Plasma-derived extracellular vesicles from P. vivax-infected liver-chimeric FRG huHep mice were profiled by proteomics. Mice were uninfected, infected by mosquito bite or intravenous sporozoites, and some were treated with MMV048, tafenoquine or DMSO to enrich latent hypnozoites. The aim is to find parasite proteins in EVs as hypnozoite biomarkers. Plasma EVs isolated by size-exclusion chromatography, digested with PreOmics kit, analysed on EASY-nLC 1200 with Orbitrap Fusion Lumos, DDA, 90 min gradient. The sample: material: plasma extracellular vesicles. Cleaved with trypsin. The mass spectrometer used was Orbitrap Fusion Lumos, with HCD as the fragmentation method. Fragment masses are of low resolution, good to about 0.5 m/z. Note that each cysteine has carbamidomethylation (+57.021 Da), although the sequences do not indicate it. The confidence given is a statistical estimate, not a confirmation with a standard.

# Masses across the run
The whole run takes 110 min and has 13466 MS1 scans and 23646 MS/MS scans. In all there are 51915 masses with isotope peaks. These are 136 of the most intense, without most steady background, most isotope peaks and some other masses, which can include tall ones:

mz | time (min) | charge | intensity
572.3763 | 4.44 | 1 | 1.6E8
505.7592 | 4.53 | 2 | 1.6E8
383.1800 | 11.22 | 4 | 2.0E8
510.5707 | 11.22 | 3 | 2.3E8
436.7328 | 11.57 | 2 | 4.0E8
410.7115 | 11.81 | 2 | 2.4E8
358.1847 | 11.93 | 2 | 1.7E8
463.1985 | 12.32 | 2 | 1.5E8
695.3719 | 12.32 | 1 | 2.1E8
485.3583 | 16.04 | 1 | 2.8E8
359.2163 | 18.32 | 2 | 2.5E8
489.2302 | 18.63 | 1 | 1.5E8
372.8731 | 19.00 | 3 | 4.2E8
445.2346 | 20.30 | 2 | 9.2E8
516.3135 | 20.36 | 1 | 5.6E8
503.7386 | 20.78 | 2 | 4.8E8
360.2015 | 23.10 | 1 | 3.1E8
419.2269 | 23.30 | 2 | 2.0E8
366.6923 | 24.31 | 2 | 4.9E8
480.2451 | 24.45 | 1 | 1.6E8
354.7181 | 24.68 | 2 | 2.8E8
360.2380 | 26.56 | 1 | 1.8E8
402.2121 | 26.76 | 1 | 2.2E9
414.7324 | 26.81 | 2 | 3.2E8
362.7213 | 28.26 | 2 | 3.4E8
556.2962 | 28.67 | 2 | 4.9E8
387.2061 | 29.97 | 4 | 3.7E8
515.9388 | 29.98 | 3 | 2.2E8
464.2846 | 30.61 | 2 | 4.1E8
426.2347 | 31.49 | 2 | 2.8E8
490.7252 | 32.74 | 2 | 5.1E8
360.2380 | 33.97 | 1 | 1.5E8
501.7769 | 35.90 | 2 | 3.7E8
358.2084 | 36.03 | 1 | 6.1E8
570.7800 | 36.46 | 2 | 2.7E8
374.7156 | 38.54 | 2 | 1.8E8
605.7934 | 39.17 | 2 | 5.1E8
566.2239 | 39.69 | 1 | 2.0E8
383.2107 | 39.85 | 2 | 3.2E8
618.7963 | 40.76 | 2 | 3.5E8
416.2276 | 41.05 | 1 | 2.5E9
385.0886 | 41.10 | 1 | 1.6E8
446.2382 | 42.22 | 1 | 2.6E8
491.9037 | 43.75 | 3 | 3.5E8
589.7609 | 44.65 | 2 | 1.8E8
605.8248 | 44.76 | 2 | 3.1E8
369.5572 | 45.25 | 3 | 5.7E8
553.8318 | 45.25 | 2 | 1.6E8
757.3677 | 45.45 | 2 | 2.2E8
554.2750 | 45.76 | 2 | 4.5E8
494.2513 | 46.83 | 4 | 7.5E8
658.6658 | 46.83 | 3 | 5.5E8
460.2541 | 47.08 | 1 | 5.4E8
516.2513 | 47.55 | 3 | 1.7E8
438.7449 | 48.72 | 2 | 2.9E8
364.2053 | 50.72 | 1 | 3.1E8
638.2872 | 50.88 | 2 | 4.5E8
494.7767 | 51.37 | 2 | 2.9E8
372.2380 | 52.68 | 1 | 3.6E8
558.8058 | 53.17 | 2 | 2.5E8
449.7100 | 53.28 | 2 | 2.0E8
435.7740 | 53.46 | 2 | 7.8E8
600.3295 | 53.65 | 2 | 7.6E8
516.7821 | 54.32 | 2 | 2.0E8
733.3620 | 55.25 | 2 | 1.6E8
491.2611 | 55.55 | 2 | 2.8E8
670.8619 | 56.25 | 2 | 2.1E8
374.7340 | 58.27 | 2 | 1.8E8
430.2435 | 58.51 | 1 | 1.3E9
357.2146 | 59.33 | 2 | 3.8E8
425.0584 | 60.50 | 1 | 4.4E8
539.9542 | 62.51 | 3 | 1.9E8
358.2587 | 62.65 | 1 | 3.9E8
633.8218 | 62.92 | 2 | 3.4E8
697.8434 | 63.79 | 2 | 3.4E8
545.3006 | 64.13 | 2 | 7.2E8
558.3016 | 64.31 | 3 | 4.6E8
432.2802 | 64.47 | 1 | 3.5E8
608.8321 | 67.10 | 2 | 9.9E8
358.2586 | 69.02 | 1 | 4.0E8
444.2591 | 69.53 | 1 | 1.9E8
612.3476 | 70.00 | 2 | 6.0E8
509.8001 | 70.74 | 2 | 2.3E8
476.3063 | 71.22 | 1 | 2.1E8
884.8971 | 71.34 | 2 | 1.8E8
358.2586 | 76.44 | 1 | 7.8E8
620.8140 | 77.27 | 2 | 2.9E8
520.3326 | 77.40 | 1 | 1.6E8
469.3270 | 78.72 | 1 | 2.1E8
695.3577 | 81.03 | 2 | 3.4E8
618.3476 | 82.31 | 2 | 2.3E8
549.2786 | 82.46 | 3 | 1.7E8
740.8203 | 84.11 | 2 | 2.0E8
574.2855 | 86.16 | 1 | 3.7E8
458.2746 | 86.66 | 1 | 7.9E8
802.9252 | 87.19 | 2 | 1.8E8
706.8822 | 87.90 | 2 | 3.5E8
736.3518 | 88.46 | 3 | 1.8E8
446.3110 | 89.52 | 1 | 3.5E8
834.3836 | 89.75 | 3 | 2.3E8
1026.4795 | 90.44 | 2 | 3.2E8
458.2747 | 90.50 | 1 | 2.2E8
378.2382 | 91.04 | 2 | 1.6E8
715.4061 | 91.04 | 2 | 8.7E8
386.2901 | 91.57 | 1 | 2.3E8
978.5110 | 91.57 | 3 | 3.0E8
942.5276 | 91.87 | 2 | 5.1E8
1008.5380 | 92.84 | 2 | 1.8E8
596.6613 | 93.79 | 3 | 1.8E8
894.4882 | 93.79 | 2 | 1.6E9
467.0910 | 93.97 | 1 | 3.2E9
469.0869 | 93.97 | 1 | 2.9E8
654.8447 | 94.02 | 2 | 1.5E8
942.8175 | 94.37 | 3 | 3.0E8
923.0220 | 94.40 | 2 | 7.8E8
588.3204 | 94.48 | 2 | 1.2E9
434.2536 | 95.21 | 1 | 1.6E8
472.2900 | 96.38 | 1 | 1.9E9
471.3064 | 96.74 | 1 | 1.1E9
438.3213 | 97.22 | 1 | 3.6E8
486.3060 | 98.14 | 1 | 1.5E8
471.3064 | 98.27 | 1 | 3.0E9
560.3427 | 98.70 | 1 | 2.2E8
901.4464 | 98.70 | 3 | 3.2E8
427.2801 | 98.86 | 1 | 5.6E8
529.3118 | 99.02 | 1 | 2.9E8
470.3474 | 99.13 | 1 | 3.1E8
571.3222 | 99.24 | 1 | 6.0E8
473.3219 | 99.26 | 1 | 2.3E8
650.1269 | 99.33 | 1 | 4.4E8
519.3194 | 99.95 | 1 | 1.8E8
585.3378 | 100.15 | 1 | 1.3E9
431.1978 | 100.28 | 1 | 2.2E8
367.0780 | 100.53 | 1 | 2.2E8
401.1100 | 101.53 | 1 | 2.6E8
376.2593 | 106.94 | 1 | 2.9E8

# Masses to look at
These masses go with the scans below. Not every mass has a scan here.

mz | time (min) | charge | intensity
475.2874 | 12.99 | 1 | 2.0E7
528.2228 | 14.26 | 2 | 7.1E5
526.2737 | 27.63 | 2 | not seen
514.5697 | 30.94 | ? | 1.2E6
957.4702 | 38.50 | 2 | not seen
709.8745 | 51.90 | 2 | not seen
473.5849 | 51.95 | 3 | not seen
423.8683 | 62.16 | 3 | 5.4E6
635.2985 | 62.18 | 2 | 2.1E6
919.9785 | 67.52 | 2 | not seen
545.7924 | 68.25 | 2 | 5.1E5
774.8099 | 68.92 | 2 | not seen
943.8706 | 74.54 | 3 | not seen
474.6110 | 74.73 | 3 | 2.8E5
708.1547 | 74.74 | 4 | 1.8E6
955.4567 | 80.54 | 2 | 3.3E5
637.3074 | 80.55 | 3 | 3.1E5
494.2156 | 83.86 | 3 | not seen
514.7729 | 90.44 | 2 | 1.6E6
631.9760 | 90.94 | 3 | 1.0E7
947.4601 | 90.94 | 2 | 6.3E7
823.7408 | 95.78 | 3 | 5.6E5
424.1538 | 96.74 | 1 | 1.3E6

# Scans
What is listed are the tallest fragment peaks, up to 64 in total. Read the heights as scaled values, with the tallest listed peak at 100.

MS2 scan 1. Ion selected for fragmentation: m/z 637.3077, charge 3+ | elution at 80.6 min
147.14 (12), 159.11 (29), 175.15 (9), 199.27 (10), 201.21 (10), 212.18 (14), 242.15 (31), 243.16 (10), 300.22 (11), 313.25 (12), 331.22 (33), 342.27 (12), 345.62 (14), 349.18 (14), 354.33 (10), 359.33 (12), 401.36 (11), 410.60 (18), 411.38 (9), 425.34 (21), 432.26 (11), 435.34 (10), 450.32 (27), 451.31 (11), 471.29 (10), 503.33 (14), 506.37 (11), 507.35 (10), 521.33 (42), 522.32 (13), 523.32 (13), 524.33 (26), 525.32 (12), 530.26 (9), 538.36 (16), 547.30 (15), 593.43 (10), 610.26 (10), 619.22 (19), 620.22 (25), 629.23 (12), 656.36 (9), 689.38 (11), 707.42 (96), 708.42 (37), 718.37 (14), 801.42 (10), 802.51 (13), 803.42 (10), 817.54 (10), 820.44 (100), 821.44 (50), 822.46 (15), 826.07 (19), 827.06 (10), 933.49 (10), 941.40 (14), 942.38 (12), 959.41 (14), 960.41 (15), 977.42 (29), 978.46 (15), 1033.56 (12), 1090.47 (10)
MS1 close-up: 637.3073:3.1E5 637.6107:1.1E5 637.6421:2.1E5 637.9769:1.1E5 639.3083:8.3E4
Ions assigned: {"y6": 820.44, "y5": 707.42, "y6 isotope": 821.44, "y4": 521.33, "y5 isotope": 708.42, "y2-H2O": 331.22, "b3-H2O": 242.15, "b10": 977.42, "y3": 450.32, "y14++": 826.07, "b10 isotope": 978.46, "y4-H2O": 503.33, "y2": 349.18, "b10-H2O": 959.41, "y4 isotope": 522.32, "y1": 147.14, "y3-H2O": 432.26, "y5-H2O": 689.38, "y3 isotope": 451.31, "y7": 933.49, "b11": 1090.47, "y5++": 354.33, "y10++": 610.26, "b12-H2O++": 593.43, "b5": 471.29, "y2++": 175.15}
Top hit: ASTPNGYDNGIIWATW[Oxidation]K - 90%

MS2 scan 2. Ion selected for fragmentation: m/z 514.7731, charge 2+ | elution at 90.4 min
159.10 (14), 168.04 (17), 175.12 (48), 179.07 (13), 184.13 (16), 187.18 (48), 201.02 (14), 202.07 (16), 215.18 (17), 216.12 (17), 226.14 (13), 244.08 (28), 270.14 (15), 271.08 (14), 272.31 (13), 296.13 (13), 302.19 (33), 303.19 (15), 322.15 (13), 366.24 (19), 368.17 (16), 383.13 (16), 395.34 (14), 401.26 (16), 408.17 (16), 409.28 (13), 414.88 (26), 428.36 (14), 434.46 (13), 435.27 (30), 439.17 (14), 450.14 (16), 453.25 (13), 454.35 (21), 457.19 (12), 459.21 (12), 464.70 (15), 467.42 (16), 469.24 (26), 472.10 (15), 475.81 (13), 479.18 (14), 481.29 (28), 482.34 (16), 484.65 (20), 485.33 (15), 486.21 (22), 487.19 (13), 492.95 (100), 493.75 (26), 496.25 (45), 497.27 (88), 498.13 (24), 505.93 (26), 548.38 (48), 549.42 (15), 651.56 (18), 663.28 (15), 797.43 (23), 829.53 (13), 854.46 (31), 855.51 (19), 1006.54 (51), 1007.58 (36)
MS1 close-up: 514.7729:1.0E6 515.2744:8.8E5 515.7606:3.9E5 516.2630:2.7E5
Ions assigned: {"y1": 175.12, "y4": 548.38, "a2": 187.18, "b7": 854.46, "y3": 435.27, "b4": 481.29, "precursor-H2O++": 505.93, "y6-NH3": 797.43, "b3": 366.24, "b7 isotope": 855.51, "b2": 215.18, "y4 isotope": 549.42, "y5": 663.28, "y2": 322.15, "a4": 453.25}
Top hit: TLEDILFR + a sodium ion in place of a proton (+21.982 Da) (site open) - 90%

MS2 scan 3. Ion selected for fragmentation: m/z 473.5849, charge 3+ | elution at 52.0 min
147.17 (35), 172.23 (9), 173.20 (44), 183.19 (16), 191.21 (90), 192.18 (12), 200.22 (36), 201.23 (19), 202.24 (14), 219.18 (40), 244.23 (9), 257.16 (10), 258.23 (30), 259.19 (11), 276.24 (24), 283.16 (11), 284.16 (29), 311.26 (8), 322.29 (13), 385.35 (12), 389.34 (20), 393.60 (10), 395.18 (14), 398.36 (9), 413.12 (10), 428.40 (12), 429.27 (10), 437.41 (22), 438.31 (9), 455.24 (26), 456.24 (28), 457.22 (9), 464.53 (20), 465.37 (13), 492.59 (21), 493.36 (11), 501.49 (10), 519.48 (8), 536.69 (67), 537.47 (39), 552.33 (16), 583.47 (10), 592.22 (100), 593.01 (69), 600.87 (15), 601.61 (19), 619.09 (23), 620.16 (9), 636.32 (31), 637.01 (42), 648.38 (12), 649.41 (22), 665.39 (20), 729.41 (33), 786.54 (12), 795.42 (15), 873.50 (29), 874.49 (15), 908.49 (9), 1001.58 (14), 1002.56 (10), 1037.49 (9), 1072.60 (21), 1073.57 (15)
Ions assigned: {"a2": 191.21, "y9++": 536.69, "b11++": 637.01, "b2": 219.18, "y1": 147.17, "y11++": 636.32, "y2-H2O": 258.23, "y7": 873.50, "y2": 276.24, "y7++": 437.41, "y5": 649.41, "y9": 1072.60, "y3": 389.34, "y9 isotope": 1073.57, "y10++": 600.87, "y7 isotope": 874.49, "y8": 1001.58, "y6": 786.54, "y8 isotope": 1002.56, "y8++": 501.49}
Top hit: FAQAQSHIFIEK - 99%

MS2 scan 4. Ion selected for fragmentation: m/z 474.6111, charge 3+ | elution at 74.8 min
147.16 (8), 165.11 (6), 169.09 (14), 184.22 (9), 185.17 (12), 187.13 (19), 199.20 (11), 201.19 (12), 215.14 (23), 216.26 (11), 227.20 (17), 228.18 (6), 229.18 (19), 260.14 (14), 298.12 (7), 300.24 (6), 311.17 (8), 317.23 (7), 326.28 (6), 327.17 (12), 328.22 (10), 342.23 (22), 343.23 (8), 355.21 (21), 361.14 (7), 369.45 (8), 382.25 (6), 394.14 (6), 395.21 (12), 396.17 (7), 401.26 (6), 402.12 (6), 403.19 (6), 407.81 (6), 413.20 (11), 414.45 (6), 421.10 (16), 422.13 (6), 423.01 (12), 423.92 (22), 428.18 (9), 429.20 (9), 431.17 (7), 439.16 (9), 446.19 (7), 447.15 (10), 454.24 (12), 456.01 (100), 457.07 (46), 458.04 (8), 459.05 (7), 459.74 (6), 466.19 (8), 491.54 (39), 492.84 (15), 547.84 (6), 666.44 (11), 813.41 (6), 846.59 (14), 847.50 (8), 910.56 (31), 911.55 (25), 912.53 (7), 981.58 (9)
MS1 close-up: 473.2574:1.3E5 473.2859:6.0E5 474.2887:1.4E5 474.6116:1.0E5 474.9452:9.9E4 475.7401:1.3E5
Ions assigned: {"y8++": 456.01, "y9++": 491.54, "y8": 910.56, "b2": 215.14, "a2": 187.13, "y2": 260.14, "y4": 454.24, "y6": 666.44, "y9": 981.58, "y1": 147.16, "y3": 317.23, "y10++": 547.84, "y7": 813.41}
Top hit: VDLLAPM[Oxidation]IVHGIK - 99%

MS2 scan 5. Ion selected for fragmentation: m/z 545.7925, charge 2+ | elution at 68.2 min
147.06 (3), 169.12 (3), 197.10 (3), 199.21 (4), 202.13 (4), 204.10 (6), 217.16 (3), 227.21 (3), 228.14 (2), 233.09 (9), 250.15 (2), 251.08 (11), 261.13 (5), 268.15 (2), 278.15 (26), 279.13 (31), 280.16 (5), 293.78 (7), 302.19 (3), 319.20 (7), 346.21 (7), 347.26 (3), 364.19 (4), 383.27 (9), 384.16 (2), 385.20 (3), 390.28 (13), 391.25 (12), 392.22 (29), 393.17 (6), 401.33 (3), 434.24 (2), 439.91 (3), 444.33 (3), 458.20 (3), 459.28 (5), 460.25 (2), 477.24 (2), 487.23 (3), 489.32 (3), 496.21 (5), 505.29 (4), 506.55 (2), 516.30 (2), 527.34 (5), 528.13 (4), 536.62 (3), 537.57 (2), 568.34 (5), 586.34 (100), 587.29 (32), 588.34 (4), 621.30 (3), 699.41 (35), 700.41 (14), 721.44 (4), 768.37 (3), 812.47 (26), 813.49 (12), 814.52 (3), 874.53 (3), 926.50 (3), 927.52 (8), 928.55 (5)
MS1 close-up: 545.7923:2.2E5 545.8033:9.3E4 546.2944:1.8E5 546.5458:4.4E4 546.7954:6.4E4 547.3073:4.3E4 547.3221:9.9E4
Ions assigned: {"y6": 586.34, "y7": 699.41, "y6 isotope": 587.29, "b2": 279.13, "b3": 392.22, "y8": 812.47, "y7 isotope": 700.41, "y4": 390.28, "y8 isotope": 813.49, "a2": 251.08, "y3": 319.20, "y2": 204.10, "b3 isotope": 393.17, "b2-H2O": 261.13, "y6-H2O": 568.34, "a3": 364.19, "b4": 505.29, "y5": 489.32, "b4-H2O": 487.23, "b9-H2O": 926.50, "y3-NH3": 302.19, "y1": 147.06, "a4": 477.24}
Top hit: YN[Deamidated]ILPVADGK - 95%

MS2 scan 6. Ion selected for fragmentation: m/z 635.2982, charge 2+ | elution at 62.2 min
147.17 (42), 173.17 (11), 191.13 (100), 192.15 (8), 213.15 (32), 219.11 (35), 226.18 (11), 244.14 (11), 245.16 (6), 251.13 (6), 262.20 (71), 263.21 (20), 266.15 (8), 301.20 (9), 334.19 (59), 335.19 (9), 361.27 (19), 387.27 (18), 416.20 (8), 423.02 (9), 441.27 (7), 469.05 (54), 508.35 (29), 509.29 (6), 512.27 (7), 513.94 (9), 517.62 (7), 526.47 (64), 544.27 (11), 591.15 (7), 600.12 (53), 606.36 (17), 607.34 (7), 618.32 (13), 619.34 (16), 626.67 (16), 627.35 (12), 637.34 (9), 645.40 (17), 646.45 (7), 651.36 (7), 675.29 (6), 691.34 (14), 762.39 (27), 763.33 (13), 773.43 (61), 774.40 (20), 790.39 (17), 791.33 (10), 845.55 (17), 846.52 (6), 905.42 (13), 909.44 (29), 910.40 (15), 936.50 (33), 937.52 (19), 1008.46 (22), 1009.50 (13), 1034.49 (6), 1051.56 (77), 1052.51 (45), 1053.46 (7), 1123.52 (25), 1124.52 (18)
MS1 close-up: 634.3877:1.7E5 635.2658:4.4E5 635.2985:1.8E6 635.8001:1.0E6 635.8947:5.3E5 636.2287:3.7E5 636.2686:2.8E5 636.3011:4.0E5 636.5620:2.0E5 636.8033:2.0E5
Ions assigned: {"a2": 191.13, "y8": 1051.56, "y2": 262.20, "y8++": 526.47, "y6": 773.43, "b3": 334.19, "y7++": 469.05, "y9++": 600.12, "y8 isotope": 1052.51, "y1": 147.17, "b2": 219.11, "y7": 936.50, "b7": 909.44, "y4": 508.35, "b6": 762.39, "b9": 1123.52, "b8": 1008.46, "y6 isotope": 774.40, "y3": 361.27, "y7 isotope": 937.52, "y6++": 387.27, "b9 isotope": 1124.52, "a5": 606.36, "precursor-H2O++": 626.67, "y5-NH3": 619.34, "b7 isotope": 910.40, "y5-H2O": 618.32, "b8 isotope": 1009.50, "b6 isotope": 763.33, "y2-H2O": 244.14, "y4 isotope": 509.29, "y8-NH3": 1034.49}
Top hit: AFDYHQFVDK - 99%

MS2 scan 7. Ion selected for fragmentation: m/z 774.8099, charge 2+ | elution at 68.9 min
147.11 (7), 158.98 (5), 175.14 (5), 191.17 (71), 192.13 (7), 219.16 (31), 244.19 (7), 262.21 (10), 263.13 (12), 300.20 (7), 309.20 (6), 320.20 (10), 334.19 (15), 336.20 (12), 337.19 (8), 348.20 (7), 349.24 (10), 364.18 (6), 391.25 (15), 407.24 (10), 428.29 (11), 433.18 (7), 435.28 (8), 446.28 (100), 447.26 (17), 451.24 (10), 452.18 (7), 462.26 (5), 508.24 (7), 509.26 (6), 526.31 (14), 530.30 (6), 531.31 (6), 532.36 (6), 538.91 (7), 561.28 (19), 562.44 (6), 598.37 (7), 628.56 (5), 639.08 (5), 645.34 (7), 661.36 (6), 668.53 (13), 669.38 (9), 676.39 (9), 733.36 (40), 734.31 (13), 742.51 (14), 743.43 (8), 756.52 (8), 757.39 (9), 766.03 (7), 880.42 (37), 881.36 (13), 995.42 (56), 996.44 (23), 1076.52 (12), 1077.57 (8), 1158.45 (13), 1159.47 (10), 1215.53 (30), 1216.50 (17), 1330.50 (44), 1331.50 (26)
Ions assigned: {"y4": 446.28, "a2": 191.17, "y9": 995.42, "y12": 1330.50, "y7": 733.36, "y8": 880.42, "b2": 219.16, "y11": 1215.53, "y12 isotope": 1331.50, "y9 isotope": 996.44, "y5": 561.28, "y11 isotope": 1216.50, "y4 isotope": 447.26, "b3": 334.19, "b4": 391.25, "a5": 526.31, "y8 isotope": 881.36, "y10": 1158.45, "y7 isotope": 734.31, "y4-H2O": 428.29, "y2": 262.21, "y3": 349.24, "y10 isotope": 1159.47, "y6": 676.39, "y1": 147.11, "precursor-H2O++": 766.03, "y2-H2O": 244.19, "y5 isotope": 562.44}
Top hit: AFDGYDFGDDPSDK - 99%

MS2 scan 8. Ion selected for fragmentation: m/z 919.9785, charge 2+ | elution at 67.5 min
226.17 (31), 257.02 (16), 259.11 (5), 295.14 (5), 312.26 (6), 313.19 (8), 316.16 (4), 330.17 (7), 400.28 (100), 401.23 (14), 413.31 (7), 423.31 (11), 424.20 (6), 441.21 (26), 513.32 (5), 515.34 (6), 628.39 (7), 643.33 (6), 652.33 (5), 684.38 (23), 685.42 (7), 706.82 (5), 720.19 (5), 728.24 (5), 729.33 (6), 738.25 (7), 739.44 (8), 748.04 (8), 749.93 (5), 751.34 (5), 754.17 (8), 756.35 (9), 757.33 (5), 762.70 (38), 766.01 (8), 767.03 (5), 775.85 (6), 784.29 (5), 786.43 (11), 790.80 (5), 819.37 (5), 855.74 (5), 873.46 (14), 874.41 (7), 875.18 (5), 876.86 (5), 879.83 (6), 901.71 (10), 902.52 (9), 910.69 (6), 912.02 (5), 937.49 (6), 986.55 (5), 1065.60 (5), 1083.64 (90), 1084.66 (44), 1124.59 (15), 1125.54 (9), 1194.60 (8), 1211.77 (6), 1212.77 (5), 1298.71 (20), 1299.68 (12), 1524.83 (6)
Ions assigned: {"y4": 400.28, "y11": 1083.64, "y11 isotope": 1084.66, "y15++": 762.70, "y13": 1298.71, "y9": 873.46, "y4 isotope": 401.23, "y13 isotope": 1299.68, "y8": 786.43, "b7": 756.35, "b7-NH3": 739.44, "y9 isotope": 874.41, "b7-H2O": 738.25, "b4": 413.31, "y5": 515.34, "y7": 729.33, "y12": 1211.77, "y12 isotope": 1212.77, "b7 isotope": 757.33, "y10": 986.55, "a5": 513.32, "y11-H2O": 1065.60, "b3": 316.16}
Top hit: SDLPQSQPISGTLDPGVK - 99%

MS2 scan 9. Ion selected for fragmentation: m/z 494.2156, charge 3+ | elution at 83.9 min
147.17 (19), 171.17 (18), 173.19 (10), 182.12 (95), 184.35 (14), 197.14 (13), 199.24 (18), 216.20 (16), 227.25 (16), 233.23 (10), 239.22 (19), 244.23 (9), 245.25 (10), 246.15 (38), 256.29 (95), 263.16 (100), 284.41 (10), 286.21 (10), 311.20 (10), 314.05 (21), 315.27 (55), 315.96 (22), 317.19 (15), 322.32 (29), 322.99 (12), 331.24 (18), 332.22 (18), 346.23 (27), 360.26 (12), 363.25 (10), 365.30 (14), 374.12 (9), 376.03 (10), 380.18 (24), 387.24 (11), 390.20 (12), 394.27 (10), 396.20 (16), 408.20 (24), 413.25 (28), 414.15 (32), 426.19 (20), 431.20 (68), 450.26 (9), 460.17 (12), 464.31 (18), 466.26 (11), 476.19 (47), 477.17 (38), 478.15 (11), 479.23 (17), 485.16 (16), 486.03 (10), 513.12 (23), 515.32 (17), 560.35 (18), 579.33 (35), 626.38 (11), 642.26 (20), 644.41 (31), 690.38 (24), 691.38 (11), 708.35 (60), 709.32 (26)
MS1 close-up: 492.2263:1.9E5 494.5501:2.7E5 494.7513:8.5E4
Ions assigned: {"b2": 263.16, "y6": 708.35, "y5": 579.33, "y6 isotope": 709.32, "b3-H2O": 408.20, "b4": 513.12, "b3": 426.19, "b5-H2O": 642.26, "y1": 147.17, "y4": 464.31, "b6++": 387.24}
Top hit: DM[Oxidation]YSFLEDM[Oxidation]GLK - 99%

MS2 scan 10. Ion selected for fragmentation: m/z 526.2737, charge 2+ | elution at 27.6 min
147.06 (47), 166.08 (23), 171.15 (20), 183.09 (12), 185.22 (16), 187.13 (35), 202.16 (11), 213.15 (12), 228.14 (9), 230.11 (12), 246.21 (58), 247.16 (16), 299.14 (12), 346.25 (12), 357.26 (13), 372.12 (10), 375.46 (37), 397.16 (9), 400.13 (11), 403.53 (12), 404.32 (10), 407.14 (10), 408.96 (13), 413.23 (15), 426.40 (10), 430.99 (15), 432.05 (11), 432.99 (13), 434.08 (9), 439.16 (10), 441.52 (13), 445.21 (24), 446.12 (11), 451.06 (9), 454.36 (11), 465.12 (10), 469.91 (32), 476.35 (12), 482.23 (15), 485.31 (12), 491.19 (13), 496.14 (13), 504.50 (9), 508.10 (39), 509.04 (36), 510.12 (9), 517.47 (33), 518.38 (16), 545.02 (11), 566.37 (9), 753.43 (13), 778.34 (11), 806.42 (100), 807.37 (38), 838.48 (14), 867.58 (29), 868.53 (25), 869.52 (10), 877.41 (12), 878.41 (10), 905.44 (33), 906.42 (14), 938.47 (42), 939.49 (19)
Ions assigned: {"b7": 806.42, "y2": 246.21, "y1": 147.06, "y8": 938.47, "b7 isotope": 807.37, "b8": 905.44, "precursor-H2O++": 517.47, "y8++": 469.91, "b2": 171.15, "y8 isotope": 939.49, "b8 isotope": 906.42, "y6": 753.43, "b3": 299.14, "y2-H2O": 228.14, "y3": 397.16}
Top hit: IGQQEVEVK with a sodium ion in place of a proton (+21.982 Da); the site is not settled - 90%

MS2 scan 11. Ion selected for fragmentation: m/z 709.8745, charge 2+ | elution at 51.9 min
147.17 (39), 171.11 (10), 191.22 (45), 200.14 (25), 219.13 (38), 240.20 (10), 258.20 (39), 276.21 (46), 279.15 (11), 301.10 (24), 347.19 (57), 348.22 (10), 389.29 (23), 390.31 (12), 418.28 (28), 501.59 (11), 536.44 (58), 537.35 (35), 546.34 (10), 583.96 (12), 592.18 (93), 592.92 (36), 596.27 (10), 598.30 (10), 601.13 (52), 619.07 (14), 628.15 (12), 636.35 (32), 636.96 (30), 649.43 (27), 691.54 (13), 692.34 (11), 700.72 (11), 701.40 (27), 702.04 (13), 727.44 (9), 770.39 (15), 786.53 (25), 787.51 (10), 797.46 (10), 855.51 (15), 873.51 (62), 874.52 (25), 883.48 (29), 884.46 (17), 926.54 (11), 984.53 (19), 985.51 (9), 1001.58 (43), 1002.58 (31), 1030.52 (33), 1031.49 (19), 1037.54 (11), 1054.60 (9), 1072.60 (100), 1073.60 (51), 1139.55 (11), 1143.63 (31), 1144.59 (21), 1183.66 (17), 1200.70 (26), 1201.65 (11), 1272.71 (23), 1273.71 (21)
The same neutral mass as scan 3, at another charge and at about the same time. Recurring here: scan 3's y5, y6, y7, y8, y8++, y9, y10++ and y11++.
Ions assigned: {"y9": 1072.60, "y7": 873.51, "y4": 536.44, "b3": 347.19, "y10++": 601.13, "y9 isotope": 1073.60, "y2": 276.21, "a2": 191.22, "y8": 1001.58, "y1": 147.17, "y2-H2O": 258.20, "b2": 219.13, "b9": 1030.52, "y11++": 636.35, "y8 isotope": 1002.58, "b10": 1143.63, "b8": 883.48, "b4": 418.28, "y5": 649.43, "y10": 1200.70, "y7 isotope": 874.52, "y6": 786.53, "b11": 1272.71, "y3": 389.29, "b11 isotope": 1273.71, "b10 isotope": 1144.59, "y8-NH3": 984.53, "b9 isotope": 1031.49, "b8 isotope": 884.46, "y10-NH3": 1183.66, "b7": 770.39, "y7-H2O or a8": 855.51, "y8++": 501.59, "y10 isotope": 1201.65, "y6 isotope": 787.51, "b5": 546.34, "y8-NH3 isotope": 985.51, "y9-H2O": 1054.60}
Top hit: FAQAQSHIFIEK - 99%

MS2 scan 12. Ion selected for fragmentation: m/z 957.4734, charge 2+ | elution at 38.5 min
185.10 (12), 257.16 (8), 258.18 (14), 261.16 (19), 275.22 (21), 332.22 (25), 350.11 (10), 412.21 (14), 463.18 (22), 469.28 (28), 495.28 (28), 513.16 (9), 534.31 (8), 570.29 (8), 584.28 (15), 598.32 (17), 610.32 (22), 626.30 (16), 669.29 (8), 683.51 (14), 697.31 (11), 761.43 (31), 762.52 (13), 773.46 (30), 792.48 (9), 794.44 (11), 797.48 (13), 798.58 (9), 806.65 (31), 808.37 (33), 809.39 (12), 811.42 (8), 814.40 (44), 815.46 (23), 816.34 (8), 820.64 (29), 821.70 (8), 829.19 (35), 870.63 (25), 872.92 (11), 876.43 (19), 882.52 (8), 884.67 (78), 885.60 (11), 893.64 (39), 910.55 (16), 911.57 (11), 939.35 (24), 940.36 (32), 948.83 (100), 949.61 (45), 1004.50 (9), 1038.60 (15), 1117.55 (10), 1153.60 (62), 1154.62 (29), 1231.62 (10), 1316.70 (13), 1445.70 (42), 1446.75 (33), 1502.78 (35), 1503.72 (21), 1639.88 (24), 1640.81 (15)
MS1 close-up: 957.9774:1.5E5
Ions assigned: {"precursor-H2O++": 948.83, "b15++": 884.67, "b10": 1153.60, "b12": 1445.70, "b13": 1502.78, "b12 isotope": 1446.75, "y13-H2O++": 806.65, "y6": 761.43, "b10 isotope": 1154.62, "b14++": 820.64, "y4": 469.28, "b14": 1639.88, "b13 isotope": 1503.72, "y2": 275.22, "y7": 876.43, "y5": 598.32, "b8": 910.55, "b9": 1038.60, "b14 isotope": 1640.81, "y2-NH3": 258.18, "y3": 412.21, "b6": 683.51, "b7": 797.48, "b11": 1316.70, "y6 isotope": 762.52, "b8 isotope": 911.57, "y14++": 872.92, "y10": 1231.62, "y9": 1117.55, "y8": 1004.50, "a3 or y2-H2O": 257.16, "a8": 882.52, "b5": 570.29}
Top hit: AVNREINLQDYEGHQK - 99%

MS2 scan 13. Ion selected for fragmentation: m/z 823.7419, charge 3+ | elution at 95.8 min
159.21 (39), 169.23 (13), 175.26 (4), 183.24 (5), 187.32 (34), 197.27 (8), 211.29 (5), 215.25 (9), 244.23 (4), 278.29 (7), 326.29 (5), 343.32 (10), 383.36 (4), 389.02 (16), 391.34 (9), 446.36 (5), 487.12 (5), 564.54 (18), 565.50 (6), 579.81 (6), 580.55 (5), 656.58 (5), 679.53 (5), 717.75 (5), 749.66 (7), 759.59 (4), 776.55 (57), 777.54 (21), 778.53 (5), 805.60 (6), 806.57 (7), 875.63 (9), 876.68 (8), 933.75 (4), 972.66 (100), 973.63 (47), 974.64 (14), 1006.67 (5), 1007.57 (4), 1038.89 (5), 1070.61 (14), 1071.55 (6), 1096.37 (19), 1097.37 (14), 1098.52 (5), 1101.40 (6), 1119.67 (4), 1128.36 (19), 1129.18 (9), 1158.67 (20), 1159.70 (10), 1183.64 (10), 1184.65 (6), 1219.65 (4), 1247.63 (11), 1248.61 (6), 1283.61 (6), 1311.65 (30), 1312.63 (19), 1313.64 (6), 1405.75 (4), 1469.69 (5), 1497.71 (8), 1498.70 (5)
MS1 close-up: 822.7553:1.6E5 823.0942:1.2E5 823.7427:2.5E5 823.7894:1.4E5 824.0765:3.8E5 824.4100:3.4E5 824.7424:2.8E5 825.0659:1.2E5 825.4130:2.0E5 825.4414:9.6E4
Ions assigned: {"y8": 972.66, "y6": 776.55, "y8 isotope": 973.63, "imm(W)": 159.21, "a2": 187.32, "b11": 1311.65, "y6 isotope": 777.54, "y9": 1158.67, "b11 isotope": 1312.63, "y18++": 1128.36, "y4": 564.54, "y6++": 389.02, "b9 or y17++": 1070.61, "b10": 1183.64, "y9 isotope": 1159.70, "b2": 215.25, "y7": 875.63, "b12": 1497.71, "b2-H2O": 197.27, "b12++": 749.66, "y4 isotope": 565.50, "b12 isotope": 1498.70, "y16++": 1006.67, "y8++": 487.12, "b11++": 656.58, "y5": 679.53, "y1": 175.26, "y6-NH3": 759.59}
Top hit: TIDQM[Oxidation]LNSELQWPVPDIYLR with a sodium ion in place of a proton (+21.982 Da) (unlocalised) - 90%

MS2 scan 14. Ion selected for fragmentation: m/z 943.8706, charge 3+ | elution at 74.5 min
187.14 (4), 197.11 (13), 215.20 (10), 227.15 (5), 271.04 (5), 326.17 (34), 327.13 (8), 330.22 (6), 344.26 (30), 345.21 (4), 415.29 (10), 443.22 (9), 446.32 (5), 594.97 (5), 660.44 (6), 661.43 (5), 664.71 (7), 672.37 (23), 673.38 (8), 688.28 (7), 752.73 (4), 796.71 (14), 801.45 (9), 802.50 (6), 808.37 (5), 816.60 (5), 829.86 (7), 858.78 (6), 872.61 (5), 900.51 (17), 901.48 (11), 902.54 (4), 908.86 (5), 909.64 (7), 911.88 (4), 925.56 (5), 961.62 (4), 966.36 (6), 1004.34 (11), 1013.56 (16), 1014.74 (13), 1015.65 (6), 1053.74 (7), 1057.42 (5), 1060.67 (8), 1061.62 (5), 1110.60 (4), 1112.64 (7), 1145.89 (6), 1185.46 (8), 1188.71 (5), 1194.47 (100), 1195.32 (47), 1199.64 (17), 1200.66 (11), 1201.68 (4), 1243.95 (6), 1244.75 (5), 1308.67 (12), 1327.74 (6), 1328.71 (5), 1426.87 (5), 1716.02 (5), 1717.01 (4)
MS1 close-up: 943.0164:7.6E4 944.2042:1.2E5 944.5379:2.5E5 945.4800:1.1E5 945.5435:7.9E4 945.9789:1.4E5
Ions assigned: {"y22++": 1194.47, "b3-H2O": 326.17, "b3": 344.26, "y6": 672.37, "y8": 900.51, "y11": 1199.64, "y9": 1013.56, "y22+++": 796.71, "y9 isotope": 1014.74, "b2-H2O": 197.11, "y24++": 1308.67, "y18++": 1004.34, "y8 isotope": 901.48, "y11 isotope": 1200.66, "b2": 215.20, "a4": 415.29, "y7": 801.45, "b4": 443.22, "y6 isotope": 673.38, "a10": 1060.67, "y10": 1112.64, "y19++": 1053.74, "y7 isotope": 802.50, "y12": 1327.74, "y21++": 1145.89, "y23++": 1243.95, "y4": 446.32, "y12 isotope": 1328.71, "y13": 1426.87, "a2": 187.14}
Top hit: LTEVPALVHKDTVVKSVIVEPEGIEK - 99%

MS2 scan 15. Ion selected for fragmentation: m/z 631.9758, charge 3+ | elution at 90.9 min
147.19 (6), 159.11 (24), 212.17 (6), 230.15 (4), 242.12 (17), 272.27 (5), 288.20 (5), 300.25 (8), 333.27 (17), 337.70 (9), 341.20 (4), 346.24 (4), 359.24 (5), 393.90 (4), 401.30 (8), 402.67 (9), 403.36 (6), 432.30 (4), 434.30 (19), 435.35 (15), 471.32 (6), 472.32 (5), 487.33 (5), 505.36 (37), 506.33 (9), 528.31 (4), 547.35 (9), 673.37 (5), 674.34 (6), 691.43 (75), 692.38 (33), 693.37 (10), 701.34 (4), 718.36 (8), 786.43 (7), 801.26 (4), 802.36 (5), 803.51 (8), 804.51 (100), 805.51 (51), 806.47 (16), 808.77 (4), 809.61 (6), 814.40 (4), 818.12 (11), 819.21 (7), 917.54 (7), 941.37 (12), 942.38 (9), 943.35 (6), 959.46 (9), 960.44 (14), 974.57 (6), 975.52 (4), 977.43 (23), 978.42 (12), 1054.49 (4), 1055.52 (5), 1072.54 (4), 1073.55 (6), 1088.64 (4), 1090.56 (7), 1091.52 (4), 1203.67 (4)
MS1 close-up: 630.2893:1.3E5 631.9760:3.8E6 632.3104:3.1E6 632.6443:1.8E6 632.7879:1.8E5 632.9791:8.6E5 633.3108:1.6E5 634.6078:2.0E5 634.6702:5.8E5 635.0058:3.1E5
Against scan 1, this peptide measures about 16.00 Da lighter. Recurring here: that scan's b5, b10, b11 and y1. Moved by the same mass: scan 1's y2 to 333.27, y3 to 434.30, y4 to 505.36, y5 to 691.43, y6 to 804.51.
Ions assigned: {"y6": 804.51, "y5": 691.43, "y6 isotope": 805.51, "y4": 505.36, "y5 isotope": 692.38, "b10": 977.43, "y3": 434.30, "y2": 333.27, "b3-H2O": 242.12, "b10-NH3": 960.44, "b10 isotope": 978.42, "y14++": 818.12, "y4 isotope": 506.33, "b10-H2O": 959.46, "y6++": 402.67, "y6-H2O": 786.43, "b11": 1090.56, "y7": 917.54, "y1": 147.19, "y8": 974.57, "b11-NH3": 1073.55, "b5": 471.32, "y4-H2O": 487.33, "y9": 1088.64, "y8 isotope": 975.52, "b11-H2O": 1072.54, "b11 isotope": 1091.52, "b6": 528.31}
Top hit: ASTPNGYDNGIIWATWK - 99%

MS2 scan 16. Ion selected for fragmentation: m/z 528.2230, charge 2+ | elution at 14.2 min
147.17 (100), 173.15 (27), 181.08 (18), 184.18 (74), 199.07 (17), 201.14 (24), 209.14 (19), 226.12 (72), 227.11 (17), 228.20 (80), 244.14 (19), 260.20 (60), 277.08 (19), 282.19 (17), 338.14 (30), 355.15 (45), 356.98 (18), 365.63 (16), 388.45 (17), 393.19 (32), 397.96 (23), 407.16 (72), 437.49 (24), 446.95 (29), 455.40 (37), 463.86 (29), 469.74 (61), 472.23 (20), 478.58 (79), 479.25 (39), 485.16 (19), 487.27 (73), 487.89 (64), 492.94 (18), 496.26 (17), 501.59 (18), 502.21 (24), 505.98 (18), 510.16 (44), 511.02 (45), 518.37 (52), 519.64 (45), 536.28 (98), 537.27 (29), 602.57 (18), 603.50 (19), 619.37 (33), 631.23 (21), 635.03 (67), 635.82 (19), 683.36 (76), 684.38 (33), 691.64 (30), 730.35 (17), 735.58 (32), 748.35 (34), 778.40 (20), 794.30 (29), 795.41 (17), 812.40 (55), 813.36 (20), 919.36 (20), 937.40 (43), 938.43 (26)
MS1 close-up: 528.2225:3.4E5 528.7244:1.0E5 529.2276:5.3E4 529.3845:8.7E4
Ions assigned: {"y1": 147.17, "b4": 536.28, "y5": 683.36, "b2-H2O": 226.12, "y2": 260.20, "y6": 812.40, "precursor-H2O++": 519.64, "b3-H2O": 355.15, "y5 isotope": 684.38, "b4 isotope": 537.27, "y7++": 463.86, "y6 isotope": 813.36, "b2": 244.14}
Top hit: ENEM[Dioxidation]EMIK - 85%

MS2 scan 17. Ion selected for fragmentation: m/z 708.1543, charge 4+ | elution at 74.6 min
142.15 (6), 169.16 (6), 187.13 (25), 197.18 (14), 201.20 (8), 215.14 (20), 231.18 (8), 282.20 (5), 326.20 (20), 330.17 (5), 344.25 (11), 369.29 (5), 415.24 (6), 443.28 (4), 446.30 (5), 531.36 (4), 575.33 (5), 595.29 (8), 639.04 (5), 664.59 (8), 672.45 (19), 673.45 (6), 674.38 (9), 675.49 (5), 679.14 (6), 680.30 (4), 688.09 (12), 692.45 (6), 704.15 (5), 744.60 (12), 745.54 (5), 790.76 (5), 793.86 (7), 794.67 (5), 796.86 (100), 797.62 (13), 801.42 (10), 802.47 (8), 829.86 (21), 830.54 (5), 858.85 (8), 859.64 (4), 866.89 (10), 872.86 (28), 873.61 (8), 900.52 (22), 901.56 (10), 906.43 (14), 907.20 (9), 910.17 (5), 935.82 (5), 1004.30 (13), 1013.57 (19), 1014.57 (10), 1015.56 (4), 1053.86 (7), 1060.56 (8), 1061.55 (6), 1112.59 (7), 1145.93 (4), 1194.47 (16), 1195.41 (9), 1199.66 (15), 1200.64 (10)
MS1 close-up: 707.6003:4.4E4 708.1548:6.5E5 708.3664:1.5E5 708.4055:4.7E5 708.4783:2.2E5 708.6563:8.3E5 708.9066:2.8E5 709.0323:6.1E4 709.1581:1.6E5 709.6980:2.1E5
Same neutral mass as scan 14, in a different charge state and at about the same time. Shared peaks include that scan's y9, y10, y11, y18++, y19++, y21++, y22++ and y22+++.
Ions assigned: {"y22+++": 796.86, "y24+++": 872.86, "a2": 187.13, "y8": 900.52, "y23+++": 829.86, "b3-H2O": 326.20, "b2": 215.14, "y9": 1013.57, "y6": 672.45, "y22++": 1194.47, "y11": 1199.66, "y25+++": 906.43, "b2-H2O": 197.18, "y18++": 1004.30, "b3": 344.25, "y9 isotope": 1014.57, "y11 isotope": 1200.64, "y7": 801.42, "y8 isotope": 901.56, "y12++": 664.59, "y10": 1112.59, "y19++": 1053.86, "y6 isotope": 673.45, "a4": 415.24, "y4": 446.30, "y17++": 935.82, "y5": 575.33, "b4": 443.28, "y21++": 1145.93}
Top hit: LTEVPALVHKDTVVKSVIVEPEGIEK - 99%

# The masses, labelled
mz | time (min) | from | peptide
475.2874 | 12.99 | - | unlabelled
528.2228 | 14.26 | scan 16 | ENEM[Dioxidation]EMIK
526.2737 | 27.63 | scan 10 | IGQQEVEVK with a sodium ion in place of a proton (+21.982 Da); the site is not settled
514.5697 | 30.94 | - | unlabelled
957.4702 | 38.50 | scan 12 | AVNREINLQDYEGHQK
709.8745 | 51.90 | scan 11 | FAQAQSHIFIEK
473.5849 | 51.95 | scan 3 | FAQAQSHIFIEK
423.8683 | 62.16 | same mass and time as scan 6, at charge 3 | AFDYHQFVDK
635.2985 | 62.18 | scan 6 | AFDYHQFVDK
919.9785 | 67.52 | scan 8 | SDLPQSQPISGTLDPGVK
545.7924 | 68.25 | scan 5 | YN[Deamidated]ILPVADGK
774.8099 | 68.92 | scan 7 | AFDGYDFGDDPSDK
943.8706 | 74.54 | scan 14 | LTEVPALVHKDTVVKSVIVEPEGIEK
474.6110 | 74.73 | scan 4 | VDLLAPM[Oxidation]IVHGIK
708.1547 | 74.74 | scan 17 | LTEVPALVHKDTVVKSVIVEPEGIEK
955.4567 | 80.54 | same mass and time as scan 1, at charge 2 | ASTPNGYDNGIIWATW[Oxidation]K
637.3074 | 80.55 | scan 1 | ASTPNGYDNGIIWATW[Oxidation]K
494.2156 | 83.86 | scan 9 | DM[Oxidation]YSFLEDM[Oxidation]GLK
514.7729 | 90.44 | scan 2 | TLEDILFR and a sodium ion in place of a proton (+21.982 Da), position not fixed by the fragments
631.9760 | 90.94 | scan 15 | ASTPNGYDNGIIWATWK
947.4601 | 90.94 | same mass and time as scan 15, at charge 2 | ASTPNGYDNGIIWATWK
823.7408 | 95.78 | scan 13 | TIDQM[Oxidation]LNSELQWPVPDIYLR plus a sodium ion in place of a proton (+21.982 Da), site not determined
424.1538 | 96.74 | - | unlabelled